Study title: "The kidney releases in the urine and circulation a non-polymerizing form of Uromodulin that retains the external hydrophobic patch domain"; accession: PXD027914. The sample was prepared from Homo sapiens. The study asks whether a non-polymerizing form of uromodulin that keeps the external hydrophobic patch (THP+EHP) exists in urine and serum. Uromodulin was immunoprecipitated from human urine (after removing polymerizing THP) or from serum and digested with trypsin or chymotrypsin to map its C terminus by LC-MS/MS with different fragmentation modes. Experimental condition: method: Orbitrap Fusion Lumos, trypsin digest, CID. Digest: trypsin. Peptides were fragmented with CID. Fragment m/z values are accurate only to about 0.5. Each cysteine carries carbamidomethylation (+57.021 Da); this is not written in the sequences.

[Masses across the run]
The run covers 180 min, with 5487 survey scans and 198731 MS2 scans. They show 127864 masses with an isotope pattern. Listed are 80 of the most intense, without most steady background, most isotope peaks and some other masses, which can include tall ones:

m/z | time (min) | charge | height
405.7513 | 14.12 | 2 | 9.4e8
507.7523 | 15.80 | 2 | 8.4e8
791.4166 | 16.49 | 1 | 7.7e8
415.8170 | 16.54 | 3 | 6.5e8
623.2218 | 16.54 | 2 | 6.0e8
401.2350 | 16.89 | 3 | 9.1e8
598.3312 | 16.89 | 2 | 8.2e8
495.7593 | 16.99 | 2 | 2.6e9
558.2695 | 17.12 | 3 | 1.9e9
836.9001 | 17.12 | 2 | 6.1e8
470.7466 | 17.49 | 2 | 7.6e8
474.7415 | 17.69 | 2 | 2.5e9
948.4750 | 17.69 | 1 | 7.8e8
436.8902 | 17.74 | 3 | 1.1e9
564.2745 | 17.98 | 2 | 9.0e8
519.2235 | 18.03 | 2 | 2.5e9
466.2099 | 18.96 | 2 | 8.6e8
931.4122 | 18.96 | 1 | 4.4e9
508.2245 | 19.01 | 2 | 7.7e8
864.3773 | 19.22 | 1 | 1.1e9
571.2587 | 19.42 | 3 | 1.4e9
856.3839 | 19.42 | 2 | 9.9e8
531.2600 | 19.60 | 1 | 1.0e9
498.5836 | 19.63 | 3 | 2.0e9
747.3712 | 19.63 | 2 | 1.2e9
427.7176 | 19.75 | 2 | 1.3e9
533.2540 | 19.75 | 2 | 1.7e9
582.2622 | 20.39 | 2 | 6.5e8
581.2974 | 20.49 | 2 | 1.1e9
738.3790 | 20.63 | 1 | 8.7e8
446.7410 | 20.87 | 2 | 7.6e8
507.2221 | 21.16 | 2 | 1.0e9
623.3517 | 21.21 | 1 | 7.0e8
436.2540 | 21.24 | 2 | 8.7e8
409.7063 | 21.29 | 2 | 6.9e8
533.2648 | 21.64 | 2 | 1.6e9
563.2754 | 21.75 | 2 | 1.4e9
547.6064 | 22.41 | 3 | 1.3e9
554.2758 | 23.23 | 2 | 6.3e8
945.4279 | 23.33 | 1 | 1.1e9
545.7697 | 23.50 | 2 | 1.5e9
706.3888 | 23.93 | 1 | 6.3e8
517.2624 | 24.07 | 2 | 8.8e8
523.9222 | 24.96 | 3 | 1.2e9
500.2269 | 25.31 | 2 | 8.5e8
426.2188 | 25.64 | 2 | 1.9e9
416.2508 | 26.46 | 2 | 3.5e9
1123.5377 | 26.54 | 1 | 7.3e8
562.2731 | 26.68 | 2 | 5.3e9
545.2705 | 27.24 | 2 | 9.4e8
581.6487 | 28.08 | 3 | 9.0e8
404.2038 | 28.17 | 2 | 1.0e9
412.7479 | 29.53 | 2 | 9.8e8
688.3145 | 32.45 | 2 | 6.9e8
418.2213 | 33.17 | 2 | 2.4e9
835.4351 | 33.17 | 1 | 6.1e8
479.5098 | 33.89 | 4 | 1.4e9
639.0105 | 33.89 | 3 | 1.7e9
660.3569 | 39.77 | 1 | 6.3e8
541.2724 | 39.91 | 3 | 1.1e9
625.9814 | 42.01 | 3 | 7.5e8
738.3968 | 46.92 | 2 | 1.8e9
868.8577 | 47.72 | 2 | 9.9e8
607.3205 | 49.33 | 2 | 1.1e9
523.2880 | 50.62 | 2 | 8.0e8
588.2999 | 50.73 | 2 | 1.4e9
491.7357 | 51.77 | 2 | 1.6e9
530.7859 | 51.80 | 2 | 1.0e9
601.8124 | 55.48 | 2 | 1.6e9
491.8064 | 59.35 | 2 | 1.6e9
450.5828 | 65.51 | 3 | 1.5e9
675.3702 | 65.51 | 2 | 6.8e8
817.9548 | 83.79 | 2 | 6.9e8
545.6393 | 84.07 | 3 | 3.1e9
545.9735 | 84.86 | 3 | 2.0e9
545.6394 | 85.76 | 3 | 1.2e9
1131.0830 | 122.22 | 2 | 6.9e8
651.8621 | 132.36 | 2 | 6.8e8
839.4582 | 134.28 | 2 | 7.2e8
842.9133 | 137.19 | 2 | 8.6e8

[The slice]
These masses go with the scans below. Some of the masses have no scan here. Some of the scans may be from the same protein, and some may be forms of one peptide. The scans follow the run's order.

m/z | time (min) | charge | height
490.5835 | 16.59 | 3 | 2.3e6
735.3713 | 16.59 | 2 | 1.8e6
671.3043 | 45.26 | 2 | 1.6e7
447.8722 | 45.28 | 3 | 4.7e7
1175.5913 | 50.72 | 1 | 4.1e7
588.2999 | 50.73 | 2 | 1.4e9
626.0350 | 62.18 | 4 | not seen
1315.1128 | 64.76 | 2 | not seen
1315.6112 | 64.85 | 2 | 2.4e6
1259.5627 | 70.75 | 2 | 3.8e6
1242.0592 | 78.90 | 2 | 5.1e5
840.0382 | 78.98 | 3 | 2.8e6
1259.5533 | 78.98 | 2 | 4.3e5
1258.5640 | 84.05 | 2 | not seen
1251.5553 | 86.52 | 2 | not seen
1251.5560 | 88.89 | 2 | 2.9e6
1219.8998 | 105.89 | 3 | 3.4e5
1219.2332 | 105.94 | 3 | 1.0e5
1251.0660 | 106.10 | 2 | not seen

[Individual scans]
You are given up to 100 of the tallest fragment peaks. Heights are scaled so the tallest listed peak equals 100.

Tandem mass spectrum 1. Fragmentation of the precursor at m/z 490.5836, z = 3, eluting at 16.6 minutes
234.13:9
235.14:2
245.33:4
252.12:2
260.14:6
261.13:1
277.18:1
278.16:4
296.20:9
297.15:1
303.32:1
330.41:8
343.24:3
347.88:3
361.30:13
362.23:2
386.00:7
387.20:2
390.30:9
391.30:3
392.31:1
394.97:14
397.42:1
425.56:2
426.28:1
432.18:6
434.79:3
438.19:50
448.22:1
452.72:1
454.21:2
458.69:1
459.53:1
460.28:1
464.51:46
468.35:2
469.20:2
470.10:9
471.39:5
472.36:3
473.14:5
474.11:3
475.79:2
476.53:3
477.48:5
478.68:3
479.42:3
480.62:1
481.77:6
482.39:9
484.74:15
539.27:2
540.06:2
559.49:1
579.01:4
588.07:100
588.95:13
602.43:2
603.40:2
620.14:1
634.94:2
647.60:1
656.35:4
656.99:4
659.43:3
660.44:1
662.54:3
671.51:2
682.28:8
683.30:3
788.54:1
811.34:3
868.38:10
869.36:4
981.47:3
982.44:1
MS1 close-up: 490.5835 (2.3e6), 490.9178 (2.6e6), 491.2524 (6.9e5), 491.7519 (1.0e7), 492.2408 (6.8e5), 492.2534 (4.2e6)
Rank 1: GTHPSSDEGIVSRK
Match confidence: almost certain, 99%
Protein: Uromodulin (UMOD, P07911)
Fragment ions: {"b3-H2O": 278.16, "b3": 296.20, "y3": 390.30, "y3 isotope": 391.30, "y7(2+)": 394.97, "b9(2+)": 434.79, "y12(3+)": 438.19, "y4-H2O": 471.39, "b10-H2O(2+)": 482.39, "p-H2O(3+)": 484.74, "y11(2+)": 588.07, "y12(2+)": 656.35, "y6": 659.43, "y6 isotope": 660.44, "b13(2+)": 662.54, "b7": 682.28, "b7 isotope": 683.30, "b8": 811.34, "b9": 868.38, "b9 isotope": 869.36, "b10": 981.47, "b10 isotope": 982.44}

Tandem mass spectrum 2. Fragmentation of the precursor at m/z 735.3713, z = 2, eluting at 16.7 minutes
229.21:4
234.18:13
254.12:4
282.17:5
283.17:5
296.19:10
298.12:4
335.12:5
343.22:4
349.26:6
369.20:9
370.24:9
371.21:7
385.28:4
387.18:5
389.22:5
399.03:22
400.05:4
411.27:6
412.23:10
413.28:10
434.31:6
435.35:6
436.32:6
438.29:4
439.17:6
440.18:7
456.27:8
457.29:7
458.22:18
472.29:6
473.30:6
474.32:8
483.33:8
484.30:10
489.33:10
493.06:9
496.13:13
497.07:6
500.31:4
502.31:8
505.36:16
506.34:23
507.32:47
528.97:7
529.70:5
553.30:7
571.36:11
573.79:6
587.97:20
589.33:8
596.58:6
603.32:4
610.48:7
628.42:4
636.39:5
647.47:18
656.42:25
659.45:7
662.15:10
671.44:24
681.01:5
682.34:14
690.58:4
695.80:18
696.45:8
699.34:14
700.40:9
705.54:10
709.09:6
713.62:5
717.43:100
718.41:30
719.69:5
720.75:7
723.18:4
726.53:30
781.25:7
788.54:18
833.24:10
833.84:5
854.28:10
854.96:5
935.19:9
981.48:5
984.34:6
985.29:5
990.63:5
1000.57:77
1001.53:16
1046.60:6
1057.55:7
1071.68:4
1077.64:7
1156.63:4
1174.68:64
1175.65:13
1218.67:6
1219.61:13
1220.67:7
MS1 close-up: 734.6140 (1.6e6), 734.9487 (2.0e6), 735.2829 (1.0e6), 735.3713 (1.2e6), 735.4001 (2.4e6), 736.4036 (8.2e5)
The same neutral mass as scan 1, at another charge and at about the same time. Recurring here: that scan's b3, b7, b10, y6, y11(2+) and y12(2+).
Rank 1: GTHPSSDEGIVSRK
Match confidence: almost certain, 99%
Protein: Uromodulin (UMOD, P07911)
Fragment ions: {"b3": 296.19, "y4-NH3": 472.29, "y4": 489.33, "y9(2+)": 496.13, "y11(2+)": 587.97, "y12(2+)": 656.42, "y6": 659.45, "b7": 682.34, "p-H2O(2+)": 726.53, "y7": 788.54, "b10": 981.48, "y9": 990.63, "y10": 1077.64, "y11-H2O": 1156.63, "y11": 1174.68, "y11 isotope": 1175.65}

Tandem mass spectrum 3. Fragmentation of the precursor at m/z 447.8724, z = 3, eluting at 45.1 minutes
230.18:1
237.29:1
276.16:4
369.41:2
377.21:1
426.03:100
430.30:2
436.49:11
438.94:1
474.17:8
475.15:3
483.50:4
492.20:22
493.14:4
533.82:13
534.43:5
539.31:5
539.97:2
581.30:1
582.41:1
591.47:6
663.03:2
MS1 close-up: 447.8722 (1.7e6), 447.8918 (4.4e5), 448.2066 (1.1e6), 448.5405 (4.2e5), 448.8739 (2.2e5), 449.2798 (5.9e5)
Rank 1: CDTDLRGWYR
Match confidence: almost certain, 99%
Protein: Uromodulin (UMOD, P07911)
Fragment ions: {"b2": 276.16, "y5(2+)": 369.41, "y6(2+)": 426.03, "b4-H2O": 474.17, "b4-H2O isotope": 475.15, "y7(2+)": 483.50, "b4": 492.20, "b4 isotope": 493.14, "y8(2+)": 533.82, "y9(2+)": 591.47}

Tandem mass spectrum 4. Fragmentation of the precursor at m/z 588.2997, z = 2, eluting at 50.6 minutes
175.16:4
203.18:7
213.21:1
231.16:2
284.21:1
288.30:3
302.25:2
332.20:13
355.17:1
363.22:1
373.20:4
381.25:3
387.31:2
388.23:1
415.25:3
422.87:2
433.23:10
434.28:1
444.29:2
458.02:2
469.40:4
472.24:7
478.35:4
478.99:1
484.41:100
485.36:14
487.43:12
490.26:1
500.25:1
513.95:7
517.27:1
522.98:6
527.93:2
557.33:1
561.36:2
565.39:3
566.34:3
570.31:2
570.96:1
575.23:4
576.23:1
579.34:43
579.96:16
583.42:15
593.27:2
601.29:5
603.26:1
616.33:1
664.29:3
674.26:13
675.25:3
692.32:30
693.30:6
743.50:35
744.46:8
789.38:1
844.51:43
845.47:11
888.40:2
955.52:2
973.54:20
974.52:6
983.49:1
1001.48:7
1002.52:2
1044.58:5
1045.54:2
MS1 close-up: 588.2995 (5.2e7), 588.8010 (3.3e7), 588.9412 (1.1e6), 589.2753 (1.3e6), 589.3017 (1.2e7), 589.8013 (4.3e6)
Rank 1: MAETCVPVLR
Match confidence: almost certain, 99%
Protein: Uromodulin (UMOD, P07911)
Fragment ions: {"b2": 203.18, "y2": 288.30, "b3": 332.20, "y3": 387.31, "b4-H2O": 415.25, "y7(2+)": 422.87, "b4": 433.23, "b4 isotope": 434.28, "y4": 484.41, "y4 isotope": 485.36, "y8(2+)": 487.43, "y9(2+)": 522.98, "y5-NH3": 566.34, "b5-H2O": 575.23, "b5-H2O isotope": 576.23, "p-H2O(2+)": 579.34, "y5": 583.42, "b5": 593.27, "a6": 664.29, "b6-H2O": 674.26, "b6-H2O isotope": 675.25, "b6": 692.32, "b6 isotope": 693.30, "y6": 743.50, "y6 isotope": 744.46, "b7": 789.38, "y7": 844.51, "y7 isotope": 845.47, "b8": 888.40, "y8-H2O": 955.52, "y8": 973.54, "y8 isotope": 974.52, "b9": 1001.48, "b9 isotope": 1002.52, "y9": 1044.58, "y9 isotope": 1045.54}

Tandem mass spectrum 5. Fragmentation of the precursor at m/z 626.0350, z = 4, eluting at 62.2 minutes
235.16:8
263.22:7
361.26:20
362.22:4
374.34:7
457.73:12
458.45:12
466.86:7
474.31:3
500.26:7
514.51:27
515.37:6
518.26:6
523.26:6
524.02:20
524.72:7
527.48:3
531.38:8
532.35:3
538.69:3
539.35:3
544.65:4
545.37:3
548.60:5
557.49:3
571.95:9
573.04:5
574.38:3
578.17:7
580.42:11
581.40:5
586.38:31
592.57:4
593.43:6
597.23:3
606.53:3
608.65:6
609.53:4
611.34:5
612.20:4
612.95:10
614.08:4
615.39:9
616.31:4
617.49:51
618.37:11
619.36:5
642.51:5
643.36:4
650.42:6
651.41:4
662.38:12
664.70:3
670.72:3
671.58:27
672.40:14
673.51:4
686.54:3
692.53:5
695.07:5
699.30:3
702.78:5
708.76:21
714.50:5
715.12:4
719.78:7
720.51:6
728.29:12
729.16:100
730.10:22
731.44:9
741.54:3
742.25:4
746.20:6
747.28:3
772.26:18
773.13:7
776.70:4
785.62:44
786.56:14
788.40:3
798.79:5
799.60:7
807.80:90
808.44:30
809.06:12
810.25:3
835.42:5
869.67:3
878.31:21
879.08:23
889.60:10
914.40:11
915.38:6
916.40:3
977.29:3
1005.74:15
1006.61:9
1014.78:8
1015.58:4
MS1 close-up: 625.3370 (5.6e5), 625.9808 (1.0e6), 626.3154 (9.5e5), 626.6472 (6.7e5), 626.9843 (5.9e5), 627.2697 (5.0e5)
Rank 1: CNTAAPMWLN[Deamidated]GTHPSSDEGIVSR
Match confidence: highly likely, 95%
Protein: Uromodulin (UMOD, P07911)
Fragment ions: {"y3": 361.26, "y3 isotope": 362.22, "y4": 474.31, "b5": 518.26, "y10(2+) or y15(3+)": 524.02, "y5": 531.38, "y5 isotope": 532.35, "y16(3+)": 586.38, "b6": 615.39, "b6 isotope": 616.31, "y13-H2O(2+) or y18(3+)": 662.38, "y13(2+)": 671.58, "b13(2+) or b7-H2O": 728.29, "y14(2+)": 729.16, "b7": 746.20, "b7 isotope": 747.28, "y15(2+)": 785.62, "y16(2+)": 878.31, "b8-H2O": 914.40, "b19(2+)": 1014.78}

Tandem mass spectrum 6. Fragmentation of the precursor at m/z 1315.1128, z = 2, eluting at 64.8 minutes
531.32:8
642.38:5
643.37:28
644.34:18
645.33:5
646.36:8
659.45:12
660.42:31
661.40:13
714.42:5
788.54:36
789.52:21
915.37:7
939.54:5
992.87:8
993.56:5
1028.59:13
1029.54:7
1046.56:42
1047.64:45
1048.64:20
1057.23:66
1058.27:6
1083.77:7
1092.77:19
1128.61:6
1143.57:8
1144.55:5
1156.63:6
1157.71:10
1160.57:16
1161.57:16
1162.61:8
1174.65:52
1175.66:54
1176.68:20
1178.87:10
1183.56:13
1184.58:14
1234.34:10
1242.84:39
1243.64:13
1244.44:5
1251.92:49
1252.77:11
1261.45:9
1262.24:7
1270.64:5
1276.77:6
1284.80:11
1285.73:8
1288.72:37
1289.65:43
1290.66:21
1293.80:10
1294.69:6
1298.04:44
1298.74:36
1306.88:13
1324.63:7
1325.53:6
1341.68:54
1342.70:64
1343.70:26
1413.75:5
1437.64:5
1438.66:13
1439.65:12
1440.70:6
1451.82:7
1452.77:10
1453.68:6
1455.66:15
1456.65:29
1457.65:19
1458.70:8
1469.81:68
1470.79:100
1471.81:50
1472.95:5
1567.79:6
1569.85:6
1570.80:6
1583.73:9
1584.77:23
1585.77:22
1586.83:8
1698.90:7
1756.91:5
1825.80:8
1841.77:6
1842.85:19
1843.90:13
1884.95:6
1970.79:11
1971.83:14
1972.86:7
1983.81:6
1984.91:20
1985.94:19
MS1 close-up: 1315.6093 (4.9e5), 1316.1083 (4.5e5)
Rank 1: CNTAAPMWLN[Deamidated]GTHPSSDEGIVSRK
Match confidence: about even, 50%
Protein: Uromodulin (UMOD, P07911), if the peptide is right
Fragment ions: {"y6-NH3": 642.38, "y6": 659.45, "y7": 788.54, "y7 isotope": 789.52, "b8-NH3": 915.37, "b9-NH3": 1028.59, "b9-NH3 isotope": 1029.54, "b10-NH3": 1143.57, "b10-NH3 isotope": 1144.55, "y11-H2O": 1156.63, "y11-NH3": 1157.71, "b10": 1160.57, "y11": 1174.65, "y12-H2O": 1293.80, "b13-H2O": 1437.64, "b13-NH3": 1438.66, "b13-NH3 isotope": 1439.65, "y14-H2O": 1451.82, "y14-NH3": 1452.77, "y14-NH3 isotope": 1453.68, "b13": 1455.66, "y14": 1469.81, "y15-NH3": 1567.79, "y15": 1584.77, "y15 isotope": 1585.77, "b17": 1841.77, "b18": 1970.79, "b18 isotope": 1971.83}

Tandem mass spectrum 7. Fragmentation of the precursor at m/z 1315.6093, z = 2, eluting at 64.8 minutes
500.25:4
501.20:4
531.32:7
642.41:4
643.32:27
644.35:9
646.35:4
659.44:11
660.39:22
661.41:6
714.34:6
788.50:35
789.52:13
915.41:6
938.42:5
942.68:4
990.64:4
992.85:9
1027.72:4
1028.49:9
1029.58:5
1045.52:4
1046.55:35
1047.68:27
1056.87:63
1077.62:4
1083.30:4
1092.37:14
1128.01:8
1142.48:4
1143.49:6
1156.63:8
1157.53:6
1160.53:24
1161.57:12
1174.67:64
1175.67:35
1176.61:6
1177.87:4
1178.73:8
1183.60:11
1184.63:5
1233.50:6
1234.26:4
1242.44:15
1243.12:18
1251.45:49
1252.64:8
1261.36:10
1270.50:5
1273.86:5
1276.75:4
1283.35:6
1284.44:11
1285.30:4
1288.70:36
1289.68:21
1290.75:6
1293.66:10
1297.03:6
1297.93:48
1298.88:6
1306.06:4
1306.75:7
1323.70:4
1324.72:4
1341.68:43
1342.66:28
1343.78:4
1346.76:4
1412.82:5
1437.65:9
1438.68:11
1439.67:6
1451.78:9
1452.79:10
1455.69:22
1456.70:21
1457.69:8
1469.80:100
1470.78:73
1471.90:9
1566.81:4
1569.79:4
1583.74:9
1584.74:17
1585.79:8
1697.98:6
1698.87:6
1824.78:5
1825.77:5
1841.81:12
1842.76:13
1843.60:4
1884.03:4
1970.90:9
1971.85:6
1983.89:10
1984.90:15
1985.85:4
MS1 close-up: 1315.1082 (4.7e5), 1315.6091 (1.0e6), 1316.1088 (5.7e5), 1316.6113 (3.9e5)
Rank 1: CNTAAPMWLN[Deamidated]GTHPSSDEGIVSRK with an M+1 precursor
Match confidence: about even, 60%
Protein: Uromodulin (UMOD, P07911), if the peptide is right
Fragment ions: {"b5-H2O": 500.25, "b5-NH3": 501.20, "y6-NH3": 642.41, "y6": 659.44, "y7": 788.50, "y7 isotope": 789.52, "b8-NH3": 915.41, "y17(2+)": 942.68, "y9": 990.64, "b9-NH3": 1028.49, "b9-NH3 isotope": 1029.58, "b9": 1045.52, "y19(2+)": 1056.87, "y10": 1077.62, "y20(2+)": 1092.37, "b10-H2O": 1142.48, "b10-NH3": 1143.49, "y11-H2O": 1156.63, "b10": 1160.53, "b10 isotope": 1161.57, "y11": 1174.67, "y11 isotope": 1175.67, "y12-H2O": 1293.66, "y13": 1412.82, "b13-H2O": 1437.65, "b13-NH3": 1438.68, "b13-NH3 isotope": 1439.67, "y14-H2O": 1451.78, "y14-NH3": 1452.79, "b13": 1455.69, "b13 isotope": 1456.70, "y14": 1469.80, "y14 isotope": 1470.78, "y15-H2O": 1566.81, "y15": 1584.74, "y15 isotope": 1585.79, "y16": 1697.98, "b17-NH3": 1824.78, "b17-NH3 isotope": 1825.77, "b17": 1841.81, "b17 isotope": 1842.76, "y17": 1884.03, "b18": 1970.90, "b18 isotope": 1971.85}

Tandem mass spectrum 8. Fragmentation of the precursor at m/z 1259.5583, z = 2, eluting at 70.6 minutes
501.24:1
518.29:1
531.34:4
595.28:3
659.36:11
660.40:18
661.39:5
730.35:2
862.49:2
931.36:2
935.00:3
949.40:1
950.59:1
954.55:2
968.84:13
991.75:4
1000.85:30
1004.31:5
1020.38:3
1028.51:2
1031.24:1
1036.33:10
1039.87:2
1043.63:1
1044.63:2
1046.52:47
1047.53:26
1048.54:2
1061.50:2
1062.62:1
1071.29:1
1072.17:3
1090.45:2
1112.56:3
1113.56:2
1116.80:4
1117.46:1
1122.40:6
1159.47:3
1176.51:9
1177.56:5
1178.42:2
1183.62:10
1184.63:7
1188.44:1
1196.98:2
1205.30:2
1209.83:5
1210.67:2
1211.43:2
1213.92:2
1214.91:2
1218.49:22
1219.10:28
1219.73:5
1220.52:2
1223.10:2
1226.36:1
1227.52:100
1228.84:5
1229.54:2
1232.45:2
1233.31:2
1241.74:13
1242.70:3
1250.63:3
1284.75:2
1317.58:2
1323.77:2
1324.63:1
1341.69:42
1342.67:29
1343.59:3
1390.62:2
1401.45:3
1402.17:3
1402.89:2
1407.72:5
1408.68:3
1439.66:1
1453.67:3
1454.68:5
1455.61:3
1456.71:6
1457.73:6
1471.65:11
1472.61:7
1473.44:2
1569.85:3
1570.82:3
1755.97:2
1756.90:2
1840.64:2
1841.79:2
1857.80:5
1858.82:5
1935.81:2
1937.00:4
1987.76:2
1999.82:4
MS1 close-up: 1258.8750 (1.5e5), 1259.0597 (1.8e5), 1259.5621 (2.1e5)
Rank 1: CNTAAPM[Oxidation]WLN[Deamidated]GTHPSSDEGIVSR with an M+1 precursor
Match confidence: more likely than not, 70%
Next best: CN[Deamidated]TAAPM[Oxidation]WLN[Deamidated]GTHPSSDEGIVSR, less likely, 5%
Protein: Uromodulin (UMOD, P07911), if the peptide is right
Fragment ions (best match): {"y5": 531.34, "y6": 660.40, "y6 isotope": 661.39, "y8": 862.49, "y18(2+)": 1000.85, "y19(2+)": 1036.33, "y10": 1046.52, "y10 isotope": 1047.53, "b9": 1061.50, "b9 isotope": 1062.62, "b10-NH3": 1159.47, "b10": 1176.51, "b10 isotope": 1177.56, "y11": 1183.62, "y11 isotope": 1184.63, "y12": 1284.75, "y13": 1341.69, "y13 isotope": 1342.67, "b13-H2O": 1453.67, "b13-NH3": 1454.68, "b13-NH3 isotope": 1455.61, "y14": 1456.71, "y14 isotope": 1457.73, "b13": 1471.65, "b13 isotope": 1472.61, "y15": 1569.85, "y15 isotope": 1570.82, "y16": 1755.97, "y16 isotope": 1756.90, "b17": 1857.80, "b17 isotope": 1858.82, "y18": 1999.82}

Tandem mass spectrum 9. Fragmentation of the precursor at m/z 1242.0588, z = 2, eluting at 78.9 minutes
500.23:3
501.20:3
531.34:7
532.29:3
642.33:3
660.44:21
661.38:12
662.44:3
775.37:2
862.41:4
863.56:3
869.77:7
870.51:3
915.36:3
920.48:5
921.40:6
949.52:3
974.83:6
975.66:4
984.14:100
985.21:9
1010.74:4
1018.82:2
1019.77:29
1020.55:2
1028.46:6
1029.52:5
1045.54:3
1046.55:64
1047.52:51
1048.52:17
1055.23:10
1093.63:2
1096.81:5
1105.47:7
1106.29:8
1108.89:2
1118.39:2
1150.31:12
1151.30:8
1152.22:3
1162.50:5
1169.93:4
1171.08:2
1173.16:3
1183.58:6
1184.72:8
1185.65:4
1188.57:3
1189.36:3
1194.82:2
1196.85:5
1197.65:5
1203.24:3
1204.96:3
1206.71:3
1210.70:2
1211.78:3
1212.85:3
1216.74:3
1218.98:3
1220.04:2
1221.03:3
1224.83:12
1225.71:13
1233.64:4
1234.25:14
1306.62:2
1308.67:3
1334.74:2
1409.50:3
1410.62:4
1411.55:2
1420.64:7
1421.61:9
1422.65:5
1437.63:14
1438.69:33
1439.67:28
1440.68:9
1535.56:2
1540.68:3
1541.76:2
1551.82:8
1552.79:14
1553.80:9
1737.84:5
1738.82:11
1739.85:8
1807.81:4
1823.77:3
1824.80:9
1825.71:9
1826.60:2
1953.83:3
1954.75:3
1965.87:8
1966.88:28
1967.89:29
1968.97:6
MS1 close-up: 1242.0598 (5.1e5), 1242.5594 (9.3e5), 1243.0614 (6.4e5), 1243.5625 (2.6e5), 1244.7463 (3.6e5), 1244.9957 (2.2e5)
Rank 1: CNTAAPMWLN[Ammonia-loss]GTHPSSDEGIVSR
Match confidence: about even, 45%
Protein: Uromodulin (UMOD, P07911), if the peptide is right
Fragment ions: {"b5-H2O": 500.23, "b5-NH3": 501.20, "y5": 531.34, "y5 isotope": 532.29, "y6-H2O": 642.33, "y6": 660.44, "y7": 775.37, "y8": 862.41, "y8 isotope": 863.56, "b8-NH3": 915.36, "y9": 949.52, "b9": 1045.54, "y10": 1046.55, "y10 isotope": 1047.52, "y11": 1183.58, "y14-NH3": 1421.61, "y14-NH3 isotope": 1422.65, "b13": 1437.63, "y14": 1438.69, "y14 isotope": 1439.67, "y15": 1551.82, "y16": 1737.84, "b17": 1823.77, "y18": 1965.87}

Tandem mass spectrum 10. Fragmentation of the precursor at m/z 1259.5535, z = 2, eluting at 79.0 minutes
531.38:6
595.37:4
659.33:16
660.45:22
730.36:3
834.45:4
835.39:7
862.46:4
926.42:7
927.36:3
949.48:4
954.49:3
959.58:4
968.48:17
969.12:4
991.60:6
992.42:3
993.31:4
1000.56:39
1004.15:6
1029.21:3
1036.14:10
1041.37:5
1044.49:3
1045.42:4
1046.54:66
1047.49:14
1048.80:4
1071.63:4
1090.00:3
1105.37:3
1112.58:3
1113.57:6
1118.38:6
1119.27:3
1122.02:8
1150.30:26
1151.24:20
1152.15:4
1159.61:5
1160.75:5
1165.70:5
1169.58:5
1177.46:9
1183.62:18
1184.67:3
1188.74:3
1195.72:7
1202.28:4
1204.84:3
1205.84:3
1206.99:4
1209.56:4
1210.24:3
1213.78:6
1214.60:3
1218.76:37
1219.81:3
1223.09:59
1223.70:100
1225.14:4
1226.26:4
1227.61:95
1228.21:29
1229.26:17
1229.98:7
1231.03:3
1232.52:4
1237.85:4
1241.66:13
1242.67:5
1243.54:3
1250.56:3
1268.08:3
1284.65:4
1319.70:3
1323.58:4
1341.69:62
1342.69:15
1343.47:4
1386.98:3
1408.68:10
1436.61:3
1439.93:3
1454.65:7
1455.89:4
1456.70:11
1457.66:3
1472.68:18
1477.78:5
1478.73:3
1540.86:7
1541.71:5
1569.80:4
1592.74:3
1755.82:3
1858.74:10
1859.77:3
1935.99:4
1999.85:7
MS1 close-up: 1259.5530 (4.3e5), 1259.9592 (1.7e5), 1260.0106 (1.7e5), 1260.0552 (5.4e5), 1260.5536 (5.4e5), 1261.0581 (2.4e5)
Rank 1: CN[Deamidated]TAAPM[Oxidation]WLN[Deamidated]GTHPSSDEGIVSR
Match confidence: almost certain, 98%
Protein: Uromodulin (UMOD, P07911)
Fragment ions: {"y5": 531.38, "y6": 660.45, "y8": 862.46, "y18(2+)": 1000.56, "y19(2+)": 1036.14, "b9-H2O": 1044.49, "b9-NH3": 1045.42, "y10": 1046.54, "y10 isotope": 1047.49, "y20(2+)": 1071.63, "y21(2+)": 1122.02, "b10-H2O": 1159.61, "b10": 1177.46, "y11": 1183.62, "y11 isotope": 1184.67, "p-H2O(2+)": 1250.56, "y12": 1284.65, "y13-H2O": 1323.58, "y13": 1341.69, "y13 isotope": 1342.69, "b13-H2O": 1454.65, "y14": 1456.70, "y14 isotope": 1457.66, "b13": 1472.68, "y16": 1755.82, "b17": 1858.74, "b17 isotope": 1859.77}

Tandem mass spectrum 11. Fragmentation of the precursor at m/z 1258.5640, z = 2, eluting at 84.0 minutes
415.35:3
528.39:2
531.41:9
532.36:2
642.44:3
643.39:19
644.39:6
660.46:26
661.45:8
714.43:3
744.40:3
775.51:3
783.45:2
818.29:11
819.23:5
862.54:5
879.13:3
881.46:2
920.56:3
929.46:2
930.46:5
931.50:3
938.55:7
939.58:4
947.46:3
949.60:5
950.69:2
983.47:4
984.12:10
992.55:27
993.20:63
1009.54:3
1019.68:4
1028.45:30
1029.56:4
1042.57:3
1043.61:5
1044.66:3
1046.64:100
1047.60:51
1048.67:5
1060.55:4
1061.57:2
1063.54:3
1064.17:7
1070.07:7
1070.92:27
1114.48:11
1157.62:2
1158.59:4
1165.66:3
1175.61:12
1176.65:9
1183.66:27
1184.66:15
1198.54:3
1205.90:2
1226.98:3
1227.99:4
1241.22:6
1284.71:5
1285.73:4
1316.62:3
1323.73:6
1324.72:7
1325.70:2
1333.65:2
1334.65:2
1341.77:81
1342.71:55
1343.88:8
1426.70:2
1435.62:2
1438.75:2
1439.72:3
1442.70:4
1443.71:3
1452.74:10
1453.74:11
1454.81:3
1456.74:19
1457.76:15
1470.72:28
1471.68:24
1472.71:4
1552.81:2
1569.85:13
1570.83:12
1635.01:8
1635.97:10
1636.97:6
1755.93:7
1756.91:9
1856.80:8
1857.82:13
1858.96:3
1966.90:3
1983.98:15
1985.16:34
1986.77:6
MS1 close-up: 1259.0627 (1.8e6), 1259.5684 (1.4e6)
Compared with scan 10, this peptide measures about 1.98 Da lighter. Recurring here: scan 10's y5, y6, y8, y10, y11, y12 and y13.
Rank 1: CNTAAPM[Oxidation]WLNGTHPSSDEGIVSR
Match confidence: almost certain, 99%
Protein: Uromodulin (UMOD, P07911)
Fragment ions: {"y5": 531.41, "y5 isotope": 532.36, "y6-H2O": 642.44, "y6": 660.46, "y6 isotope": 661.45, "b7-H2O": 744.40, "y7": 775.51, "y8": 862.54, "a8": 920.56, "b8-H2O": 930.46, "y9": 949.60, "y9 isotope": 950.69, "b9-H2O": 1043.61, "y10": 1046.64, "y10 isotope": 1047.60, "b9": 1061.57, "b10-H2O": 1157.62, "b10-NH3": 1158.59, "y11-H2O": 1165.66, "b10": 1175.61, "b10 isotope": 1176.65, "y11": 1183.66, "y11 isotope": 1184.66, "y12": 1284.71, "y12 isotope": 1285.73, "b12-NH3": 1316.62, "y13-H2O": 1323.73, "y13-NH3": 1324.72, "y13-NH3 isotope": 1325.70, "b12": 1333.65, "b12 isotope": 1334.65, "y13": 1341.77, "y13 isotope": 1342.71, "y14-NH3": 1438.75, "a13": 1442.70, "b13-H2O": 1452.74, "b13-NH3": 1453.74, "b13-NH3 isotope": 1454.81, "b13": 1470.72, "b13 isotope": 1471.68, "b17": 1856.80}

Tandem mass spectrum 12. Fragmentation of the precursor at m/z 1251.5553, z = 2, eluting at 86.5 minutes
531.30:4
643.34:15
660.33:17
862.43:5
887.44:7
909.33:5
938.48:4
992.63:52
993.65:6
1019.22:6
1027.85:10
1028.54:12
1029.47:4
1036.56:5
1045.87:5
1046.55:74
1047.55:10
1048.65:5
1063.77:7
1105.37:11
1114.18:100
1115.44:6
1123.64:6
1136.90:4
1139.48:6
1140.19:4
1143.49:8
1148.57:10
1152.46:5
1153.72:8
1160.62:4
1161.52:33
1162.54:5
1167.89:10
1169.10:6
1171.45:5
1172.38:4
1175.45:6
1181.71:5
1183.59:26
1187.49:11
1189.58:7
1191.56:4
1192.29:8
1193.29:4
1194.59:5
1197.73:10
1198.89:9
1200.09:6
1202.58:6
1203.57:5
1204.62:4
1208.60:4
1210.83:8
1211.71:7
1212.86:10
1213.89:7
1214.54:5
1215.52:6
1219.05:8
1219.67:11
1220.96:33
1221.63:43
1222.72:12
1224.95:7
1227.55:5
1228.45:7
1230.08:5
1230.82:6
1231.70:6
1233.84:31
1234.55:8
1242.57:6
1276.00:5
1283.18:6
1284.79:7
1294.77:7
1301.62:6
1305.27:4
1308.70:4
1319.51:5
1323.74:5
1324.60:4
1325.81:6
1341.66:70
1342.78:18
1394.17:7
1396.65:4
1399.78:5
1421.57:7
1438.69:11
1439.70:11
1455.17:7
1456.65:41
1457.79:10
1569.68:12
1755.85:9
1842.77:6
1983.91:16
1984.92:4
Relative to scan 10, the neutral mass is about 16.00 Da lighter. The peaks in common include that scan's y5, y6, y8, y10, y11, y13, y14 and y16. Moved by the same mass, divided by the ion's charge: scan 10's b10 to 1161.52, b17 to 1842.77, y18(2+) to 992.63, y19(2+) to 1027.85, y21(2+) to 1114.18.
Rank 1: CN[Deamidated]TAAPMWLN[Deamidated]GTHPSSDEGIVSR
Match confidence: almost certain, 98%
Protein: Uromodulin (UMOD, P07911)
Fragment ions: {"y5": 531.30, "y6": 660.33, "y8": 862.43, "y18(2+)": 992.63, "y19(2+)": 1027.85, "y10-H2O or b9-H2O": 1028.54, "y10": 1046.55, "y10 isotope": 1047.55, "y21(2+)": 1114.18, "b10-H2O": 1143.49, "b10": 1161.52, "b10 isotope": 1162.54, "y11": 1183.59, "p-H2O(2+)": 1242.57, "b12-H2O": 1301.62, "b12": 1319.51, "y13-H2O": 1323.74, "y13": 1341.66, "y13 isotope": 1342.78, "y14-H2O or b13-H2O": 1438.69, "y14": 1456.65, "y14 isotope": 1457.79, "y15": 1569.68, "y16": 1755.85, "b17": 1842.77, "y18": 1983.91, "y18 isotope": 1984.92}

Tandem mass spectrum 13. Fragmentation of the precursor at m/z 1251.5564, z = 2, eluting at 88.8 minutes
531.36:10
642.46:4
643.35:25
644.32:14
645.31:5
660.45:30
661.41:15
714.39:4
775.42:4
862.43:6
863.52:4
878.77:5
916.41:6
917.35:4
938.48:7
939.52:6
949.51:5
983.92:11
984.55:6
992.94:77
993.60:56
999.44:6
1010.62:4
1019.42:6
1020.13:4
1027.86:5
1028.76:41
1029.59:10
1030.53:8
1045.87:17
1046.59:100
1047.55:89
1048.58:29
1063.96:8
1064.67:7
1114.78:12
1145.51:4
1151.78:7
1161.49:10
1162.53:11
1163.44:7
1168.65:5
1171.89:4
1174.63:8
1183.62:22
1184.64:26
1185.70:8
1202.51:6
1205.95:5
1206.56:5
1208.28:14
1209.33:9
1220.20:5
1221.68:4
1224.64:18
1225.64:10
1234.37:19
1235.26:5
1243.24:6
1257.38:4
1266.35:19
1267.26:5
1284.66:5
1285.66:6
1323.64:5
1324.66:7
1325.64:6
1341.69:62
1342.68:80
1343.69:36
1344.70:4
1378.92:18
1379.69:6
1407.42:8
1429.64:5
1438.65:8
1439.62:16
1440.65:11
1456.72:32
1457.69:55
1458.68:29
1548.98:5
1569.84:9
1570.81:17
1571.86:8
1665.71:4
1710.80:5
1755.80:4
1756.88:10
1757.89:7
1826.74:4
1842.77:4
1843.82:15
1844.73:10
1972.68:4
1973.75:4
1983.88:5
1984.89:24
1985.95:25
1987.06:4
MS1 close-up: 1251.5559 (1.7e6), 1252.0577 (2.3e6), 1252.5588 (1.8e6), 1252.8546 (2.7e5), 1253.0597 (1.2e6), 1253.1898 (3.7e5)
Rank 1: unknown

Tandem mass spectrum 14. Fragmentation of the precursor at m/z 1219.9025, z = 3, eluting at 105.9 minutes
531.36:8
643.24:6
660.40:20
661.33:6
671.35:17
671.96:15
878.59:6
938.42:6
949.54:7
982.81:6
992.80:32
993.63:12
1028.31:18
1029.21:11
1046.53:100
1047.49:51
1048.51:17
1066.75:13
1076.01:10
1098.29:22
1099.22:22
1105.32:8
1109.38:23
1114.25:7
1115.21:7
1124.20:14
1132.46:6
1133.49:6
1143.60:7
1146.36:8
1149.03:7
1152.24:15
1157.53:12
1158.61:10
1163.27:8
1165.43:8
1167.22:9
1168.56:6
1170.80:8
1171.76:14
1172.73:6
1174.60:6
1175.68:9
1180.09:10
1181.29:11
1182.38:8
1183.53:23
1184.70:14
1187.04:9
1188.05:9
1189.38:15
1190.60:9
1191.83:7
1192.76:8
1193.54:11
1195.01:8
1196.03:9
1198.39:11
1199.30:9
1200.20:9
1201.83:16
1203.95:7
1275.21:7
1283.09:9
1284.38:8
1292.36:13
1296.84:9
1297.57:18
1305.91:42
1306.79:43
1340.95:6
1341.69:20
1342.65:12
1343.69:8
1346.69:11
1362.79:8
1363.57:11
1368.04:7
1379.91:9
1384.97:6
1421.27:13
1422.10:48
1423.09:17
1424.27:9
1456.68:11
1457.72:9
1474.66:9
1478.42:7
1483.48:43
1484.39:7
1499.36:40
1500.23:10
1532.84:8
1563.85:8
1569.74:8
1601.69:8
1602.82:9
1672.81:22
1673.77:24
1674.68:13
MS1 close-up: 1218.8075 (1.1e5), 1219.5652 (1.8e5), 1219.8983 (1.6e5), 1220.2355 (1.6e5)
Relative to scan 12, this peptide measures about 1155.59 Da heavier. Shared peaks include that scan's y10, y11, y13, y14, y15, y18(2+), y19(2+) and y21(2+).
Rank 1: MAETCVPVLRCNTAAPMWLN[Deamidated]GTHPSSDEGIVSR
Match confidence: highly likely, 90%
Protein: Uromodulin (UMOD, P07911)
Fragment ions: {"y5": 531.36, "y6": 660.40, "y6 isotope": 661.33, "y13(2+)": 671.35, "y16(2+)": 878.59, "y9": 949.54, "y18(2+)": 992.80, "y19(2+)": 1028.31, "y10": 1046.53, "y10 isotope": 1047.49, "y21(2+)": 1114.25, "b10": 1157.53, "b10 isotope": 1158.61, "y11": 1183.53, "y11 isotope": 1184.70, "b23(2+)": 1306.79, "y13": 1341.69, "y13 isotope": 1342.65, "y14": 1456.68, "y14 isotope": 1457.72, "y27(2+)": 1483.48, "b27(2+)": 1499.36, "b13": 1532.84, "y15": 1569.74}

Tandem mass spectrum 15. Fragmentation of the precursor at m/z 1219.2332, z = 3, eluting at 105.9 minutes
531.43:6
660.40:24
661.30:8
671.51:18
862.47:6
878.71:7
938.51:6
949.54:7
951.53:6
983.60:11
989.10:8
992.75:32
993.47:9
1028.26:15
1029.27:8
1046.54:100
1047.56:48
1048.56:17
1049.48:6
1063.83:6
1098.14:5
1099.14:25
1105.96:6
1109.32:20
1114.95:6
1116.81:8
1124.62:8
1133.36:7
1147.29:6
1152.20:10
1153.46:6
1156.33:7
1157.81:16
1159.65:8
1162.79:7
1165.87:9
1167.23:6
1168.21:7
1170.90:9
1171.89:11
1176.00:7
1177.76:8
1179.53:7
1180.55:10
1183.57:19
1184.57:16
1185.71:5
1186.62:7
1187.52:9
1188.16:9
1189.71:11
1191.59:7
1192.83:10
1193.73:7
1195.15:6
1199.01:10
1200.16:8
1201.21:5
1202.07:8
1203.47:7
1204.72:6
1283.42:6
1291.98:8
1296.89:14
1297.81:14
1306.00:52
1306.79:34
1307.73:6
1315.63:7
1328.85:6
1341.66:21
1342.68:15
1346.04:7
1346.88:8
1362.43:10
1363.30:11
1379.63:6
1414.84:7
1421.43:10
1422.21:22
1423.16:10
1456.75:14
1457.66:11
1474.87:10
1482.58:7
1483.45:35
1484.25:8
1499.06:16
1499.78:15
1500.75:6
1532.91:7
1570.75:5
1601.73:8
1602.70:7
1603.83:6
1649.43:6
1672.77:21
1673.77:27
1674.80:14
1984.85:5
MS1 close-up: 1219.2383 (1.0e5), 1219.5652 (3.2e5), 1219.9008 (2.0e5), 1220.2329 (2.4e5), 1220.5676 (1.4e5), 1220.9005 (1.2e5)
Rank 1: M[Oxidation]AETCVPVLRCNTAAPMWLN[Ammonia-loss]GTHPSSDEGIVSR
Match confidence: less likely, 20%
Next best: MAETCVPVLRCNTAAPM[Oxidation]WLN[Ammonia-loss]GTHPSSDEGIVSR, less likely, 15%
Protein: Uromodulin (UMOD, P07911), if the peptide is right
Fragment ions (best match): {"y5": 531.43, "y6": 660.40, "y6 isotope": 661.30, "y13(2+)": 671.51, "y8": 862.47, "y9": 949.54, "y18(2+) or y27(3+)": 983.60, "y10": 1046.54, "y10 isotope": 1047.56, "b21-H2O(2+)": 1177.76, "y11": 1183.57, "y11 isotope": 1184.57, "b21(2+)": 1186.62, "b23-H2O(2+)": 1296.89, "b23(2+)": 1306.00, "b11-H2O": 1315.63, "y13": 1341.66, "y13 isotope": 1342.68, "y27(2+)": 1474.87, "b27(2+)": 1499.06, "b14-H2O": 1601.73, "b15-H2O": 1672.77, "b15-NH3": 1673.77, "b15-NH3 isotope": 1674.80}

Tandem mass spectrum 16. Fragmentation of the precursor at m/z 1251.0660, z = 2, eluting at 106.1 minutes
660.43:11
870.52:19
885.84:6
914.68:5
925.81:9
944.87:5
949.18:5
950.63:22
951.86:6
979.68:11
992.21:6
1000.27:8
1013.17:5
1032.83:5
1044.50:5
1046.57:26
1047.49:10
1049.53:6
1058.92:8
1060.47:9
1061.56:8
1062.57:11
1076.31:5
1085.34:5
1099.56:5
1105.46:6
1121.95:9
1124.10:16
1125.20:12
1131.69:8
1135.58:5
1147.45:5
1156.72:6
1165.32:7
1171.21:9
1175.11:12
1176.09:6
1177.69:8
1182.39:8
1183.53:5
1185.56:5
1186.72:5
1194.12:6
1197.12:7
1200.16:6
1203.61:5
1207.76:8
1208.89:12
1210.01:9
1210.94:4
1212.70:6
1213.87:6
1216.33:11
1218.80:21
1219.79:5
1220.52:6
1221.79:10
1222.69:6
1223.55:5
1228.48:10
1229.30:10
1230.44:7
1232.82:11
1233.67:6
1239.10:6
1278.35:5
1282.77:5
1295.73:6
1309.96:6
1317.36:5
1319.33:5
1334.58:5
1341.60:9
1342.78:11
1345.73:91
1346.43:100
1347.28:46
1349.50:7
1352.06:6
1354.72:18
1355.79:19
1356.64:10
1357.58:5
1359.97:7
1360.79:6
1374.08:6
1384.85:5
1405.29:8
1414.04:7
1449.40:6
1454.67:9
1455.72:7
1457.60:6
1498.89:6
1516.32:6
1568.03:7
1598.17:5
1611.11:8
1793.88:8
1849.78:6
Rank 1: CNTAAPMWLN[Deamidated]GTHPSSDEGIVSR
Match confidence: less likely, 25%
Next best: CNTAAPMWLNGTHPSSDEGIVSR with an M+1 precursor, less likely, 10%; CN[Deamidated]TAAPMWLNGTHPSSDEGIVSR, less likely, 5%
Protein: Uromodulin (UMOD, P07911), if the peptide is right
Fragment ions (best match): {"y6": 660.43, "y10": 1046.57, "y10 isotope": 1047.49, "y22(2+)": 1171.21, "y13": 1341.60}

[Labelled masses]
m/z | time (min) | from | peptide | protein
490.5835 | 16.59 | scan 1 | GTHPSSDEGIVSRK | UMOD
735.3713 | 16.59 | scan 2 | GTHPSSDEGIVSRK | UMOD
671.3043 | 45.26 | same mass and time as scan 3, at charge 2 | CDTDLRGWYR | UMOD
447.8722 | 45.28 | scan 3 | CDTDLRGWYR | UMOD
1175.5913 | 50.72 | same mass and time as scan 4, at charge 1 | MAETCVPVLR | UMOD
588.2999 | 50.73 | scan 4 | MAETCVPVLR | UMOD
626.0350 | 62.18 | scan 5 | CNTAAPMWLN[Deamidated]GTHPSSDEGIVSR | UMOD
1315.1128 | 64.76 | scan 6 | CNTAAPMWLN[Deamidated]GTHPSSDEGIVSRK (only a guess) | UMOD, if the peptide is right
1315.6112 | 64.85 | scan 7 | CNTAAPMWLN[Deamidated]GTHPSSDEGIVSRK with an M+1 precursor (uncertain) | UMOD, if the peptide is right
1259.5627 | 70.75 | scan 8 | CNTAAPM[Oxidation]WLN[Deamidated]GTHPSSDEGIVSR with an M+1 precursor (uncertain) | UMOD, if the peptide is right
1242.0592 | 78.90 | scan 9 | CNTAAPMWLN[Ammonia-loss]GTHPSSDEGIVSR (only a guess) | UMOD, if the peptide is right
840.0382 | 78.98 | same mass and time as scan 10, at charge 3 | CN[Deamidated]TAAPM[Oxidation]WLN[Deamidated]GTHPSSDEGIVSR | UMOD
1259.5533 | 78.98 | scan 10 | CN[Deamidated]TAAPM[Oxidation]WLN[Deamidated]GTHPSSDEGIVSR | UMOD
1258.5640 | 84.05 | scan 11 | CNTAAPM[Oxidation]WLNGTHPSSDEGIVSR | UMOD
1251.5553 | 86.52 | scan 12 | CN[Deamidated]TAAPMWLN[Deamidated]GTHPSSDEGIVSR | UMOD
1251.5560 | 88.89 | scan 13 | not assigned | -
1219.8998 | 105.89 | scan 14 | MAETCVPVLRCNTAAPMWLN[Deamidated]GTHPSSDEGIVSR | UMOD
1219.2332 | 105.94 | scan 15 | M[Oxidation]AETCVPVLRCNTAAPMWLN[Ammonia-loss]GTHPSSDEGIVSR (only a guess) | UMOD, if the peptide is right
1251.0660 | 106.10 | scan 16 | CNTAAPMWLN[Deamidated]GTHPSSDEGIVSR (only a guess) | UMOD, if the peptide is right

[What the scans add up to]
- Scans 1, 2, 3, 4, 5, 10, 11, 12 and 14: 5 peptides of Uromodulin (UMOD, P07911). These scans cover residues 195-204 and 213-246 of its 640 residues. Scans 6, 7, 8, 9, 15 and 16 may belong here too.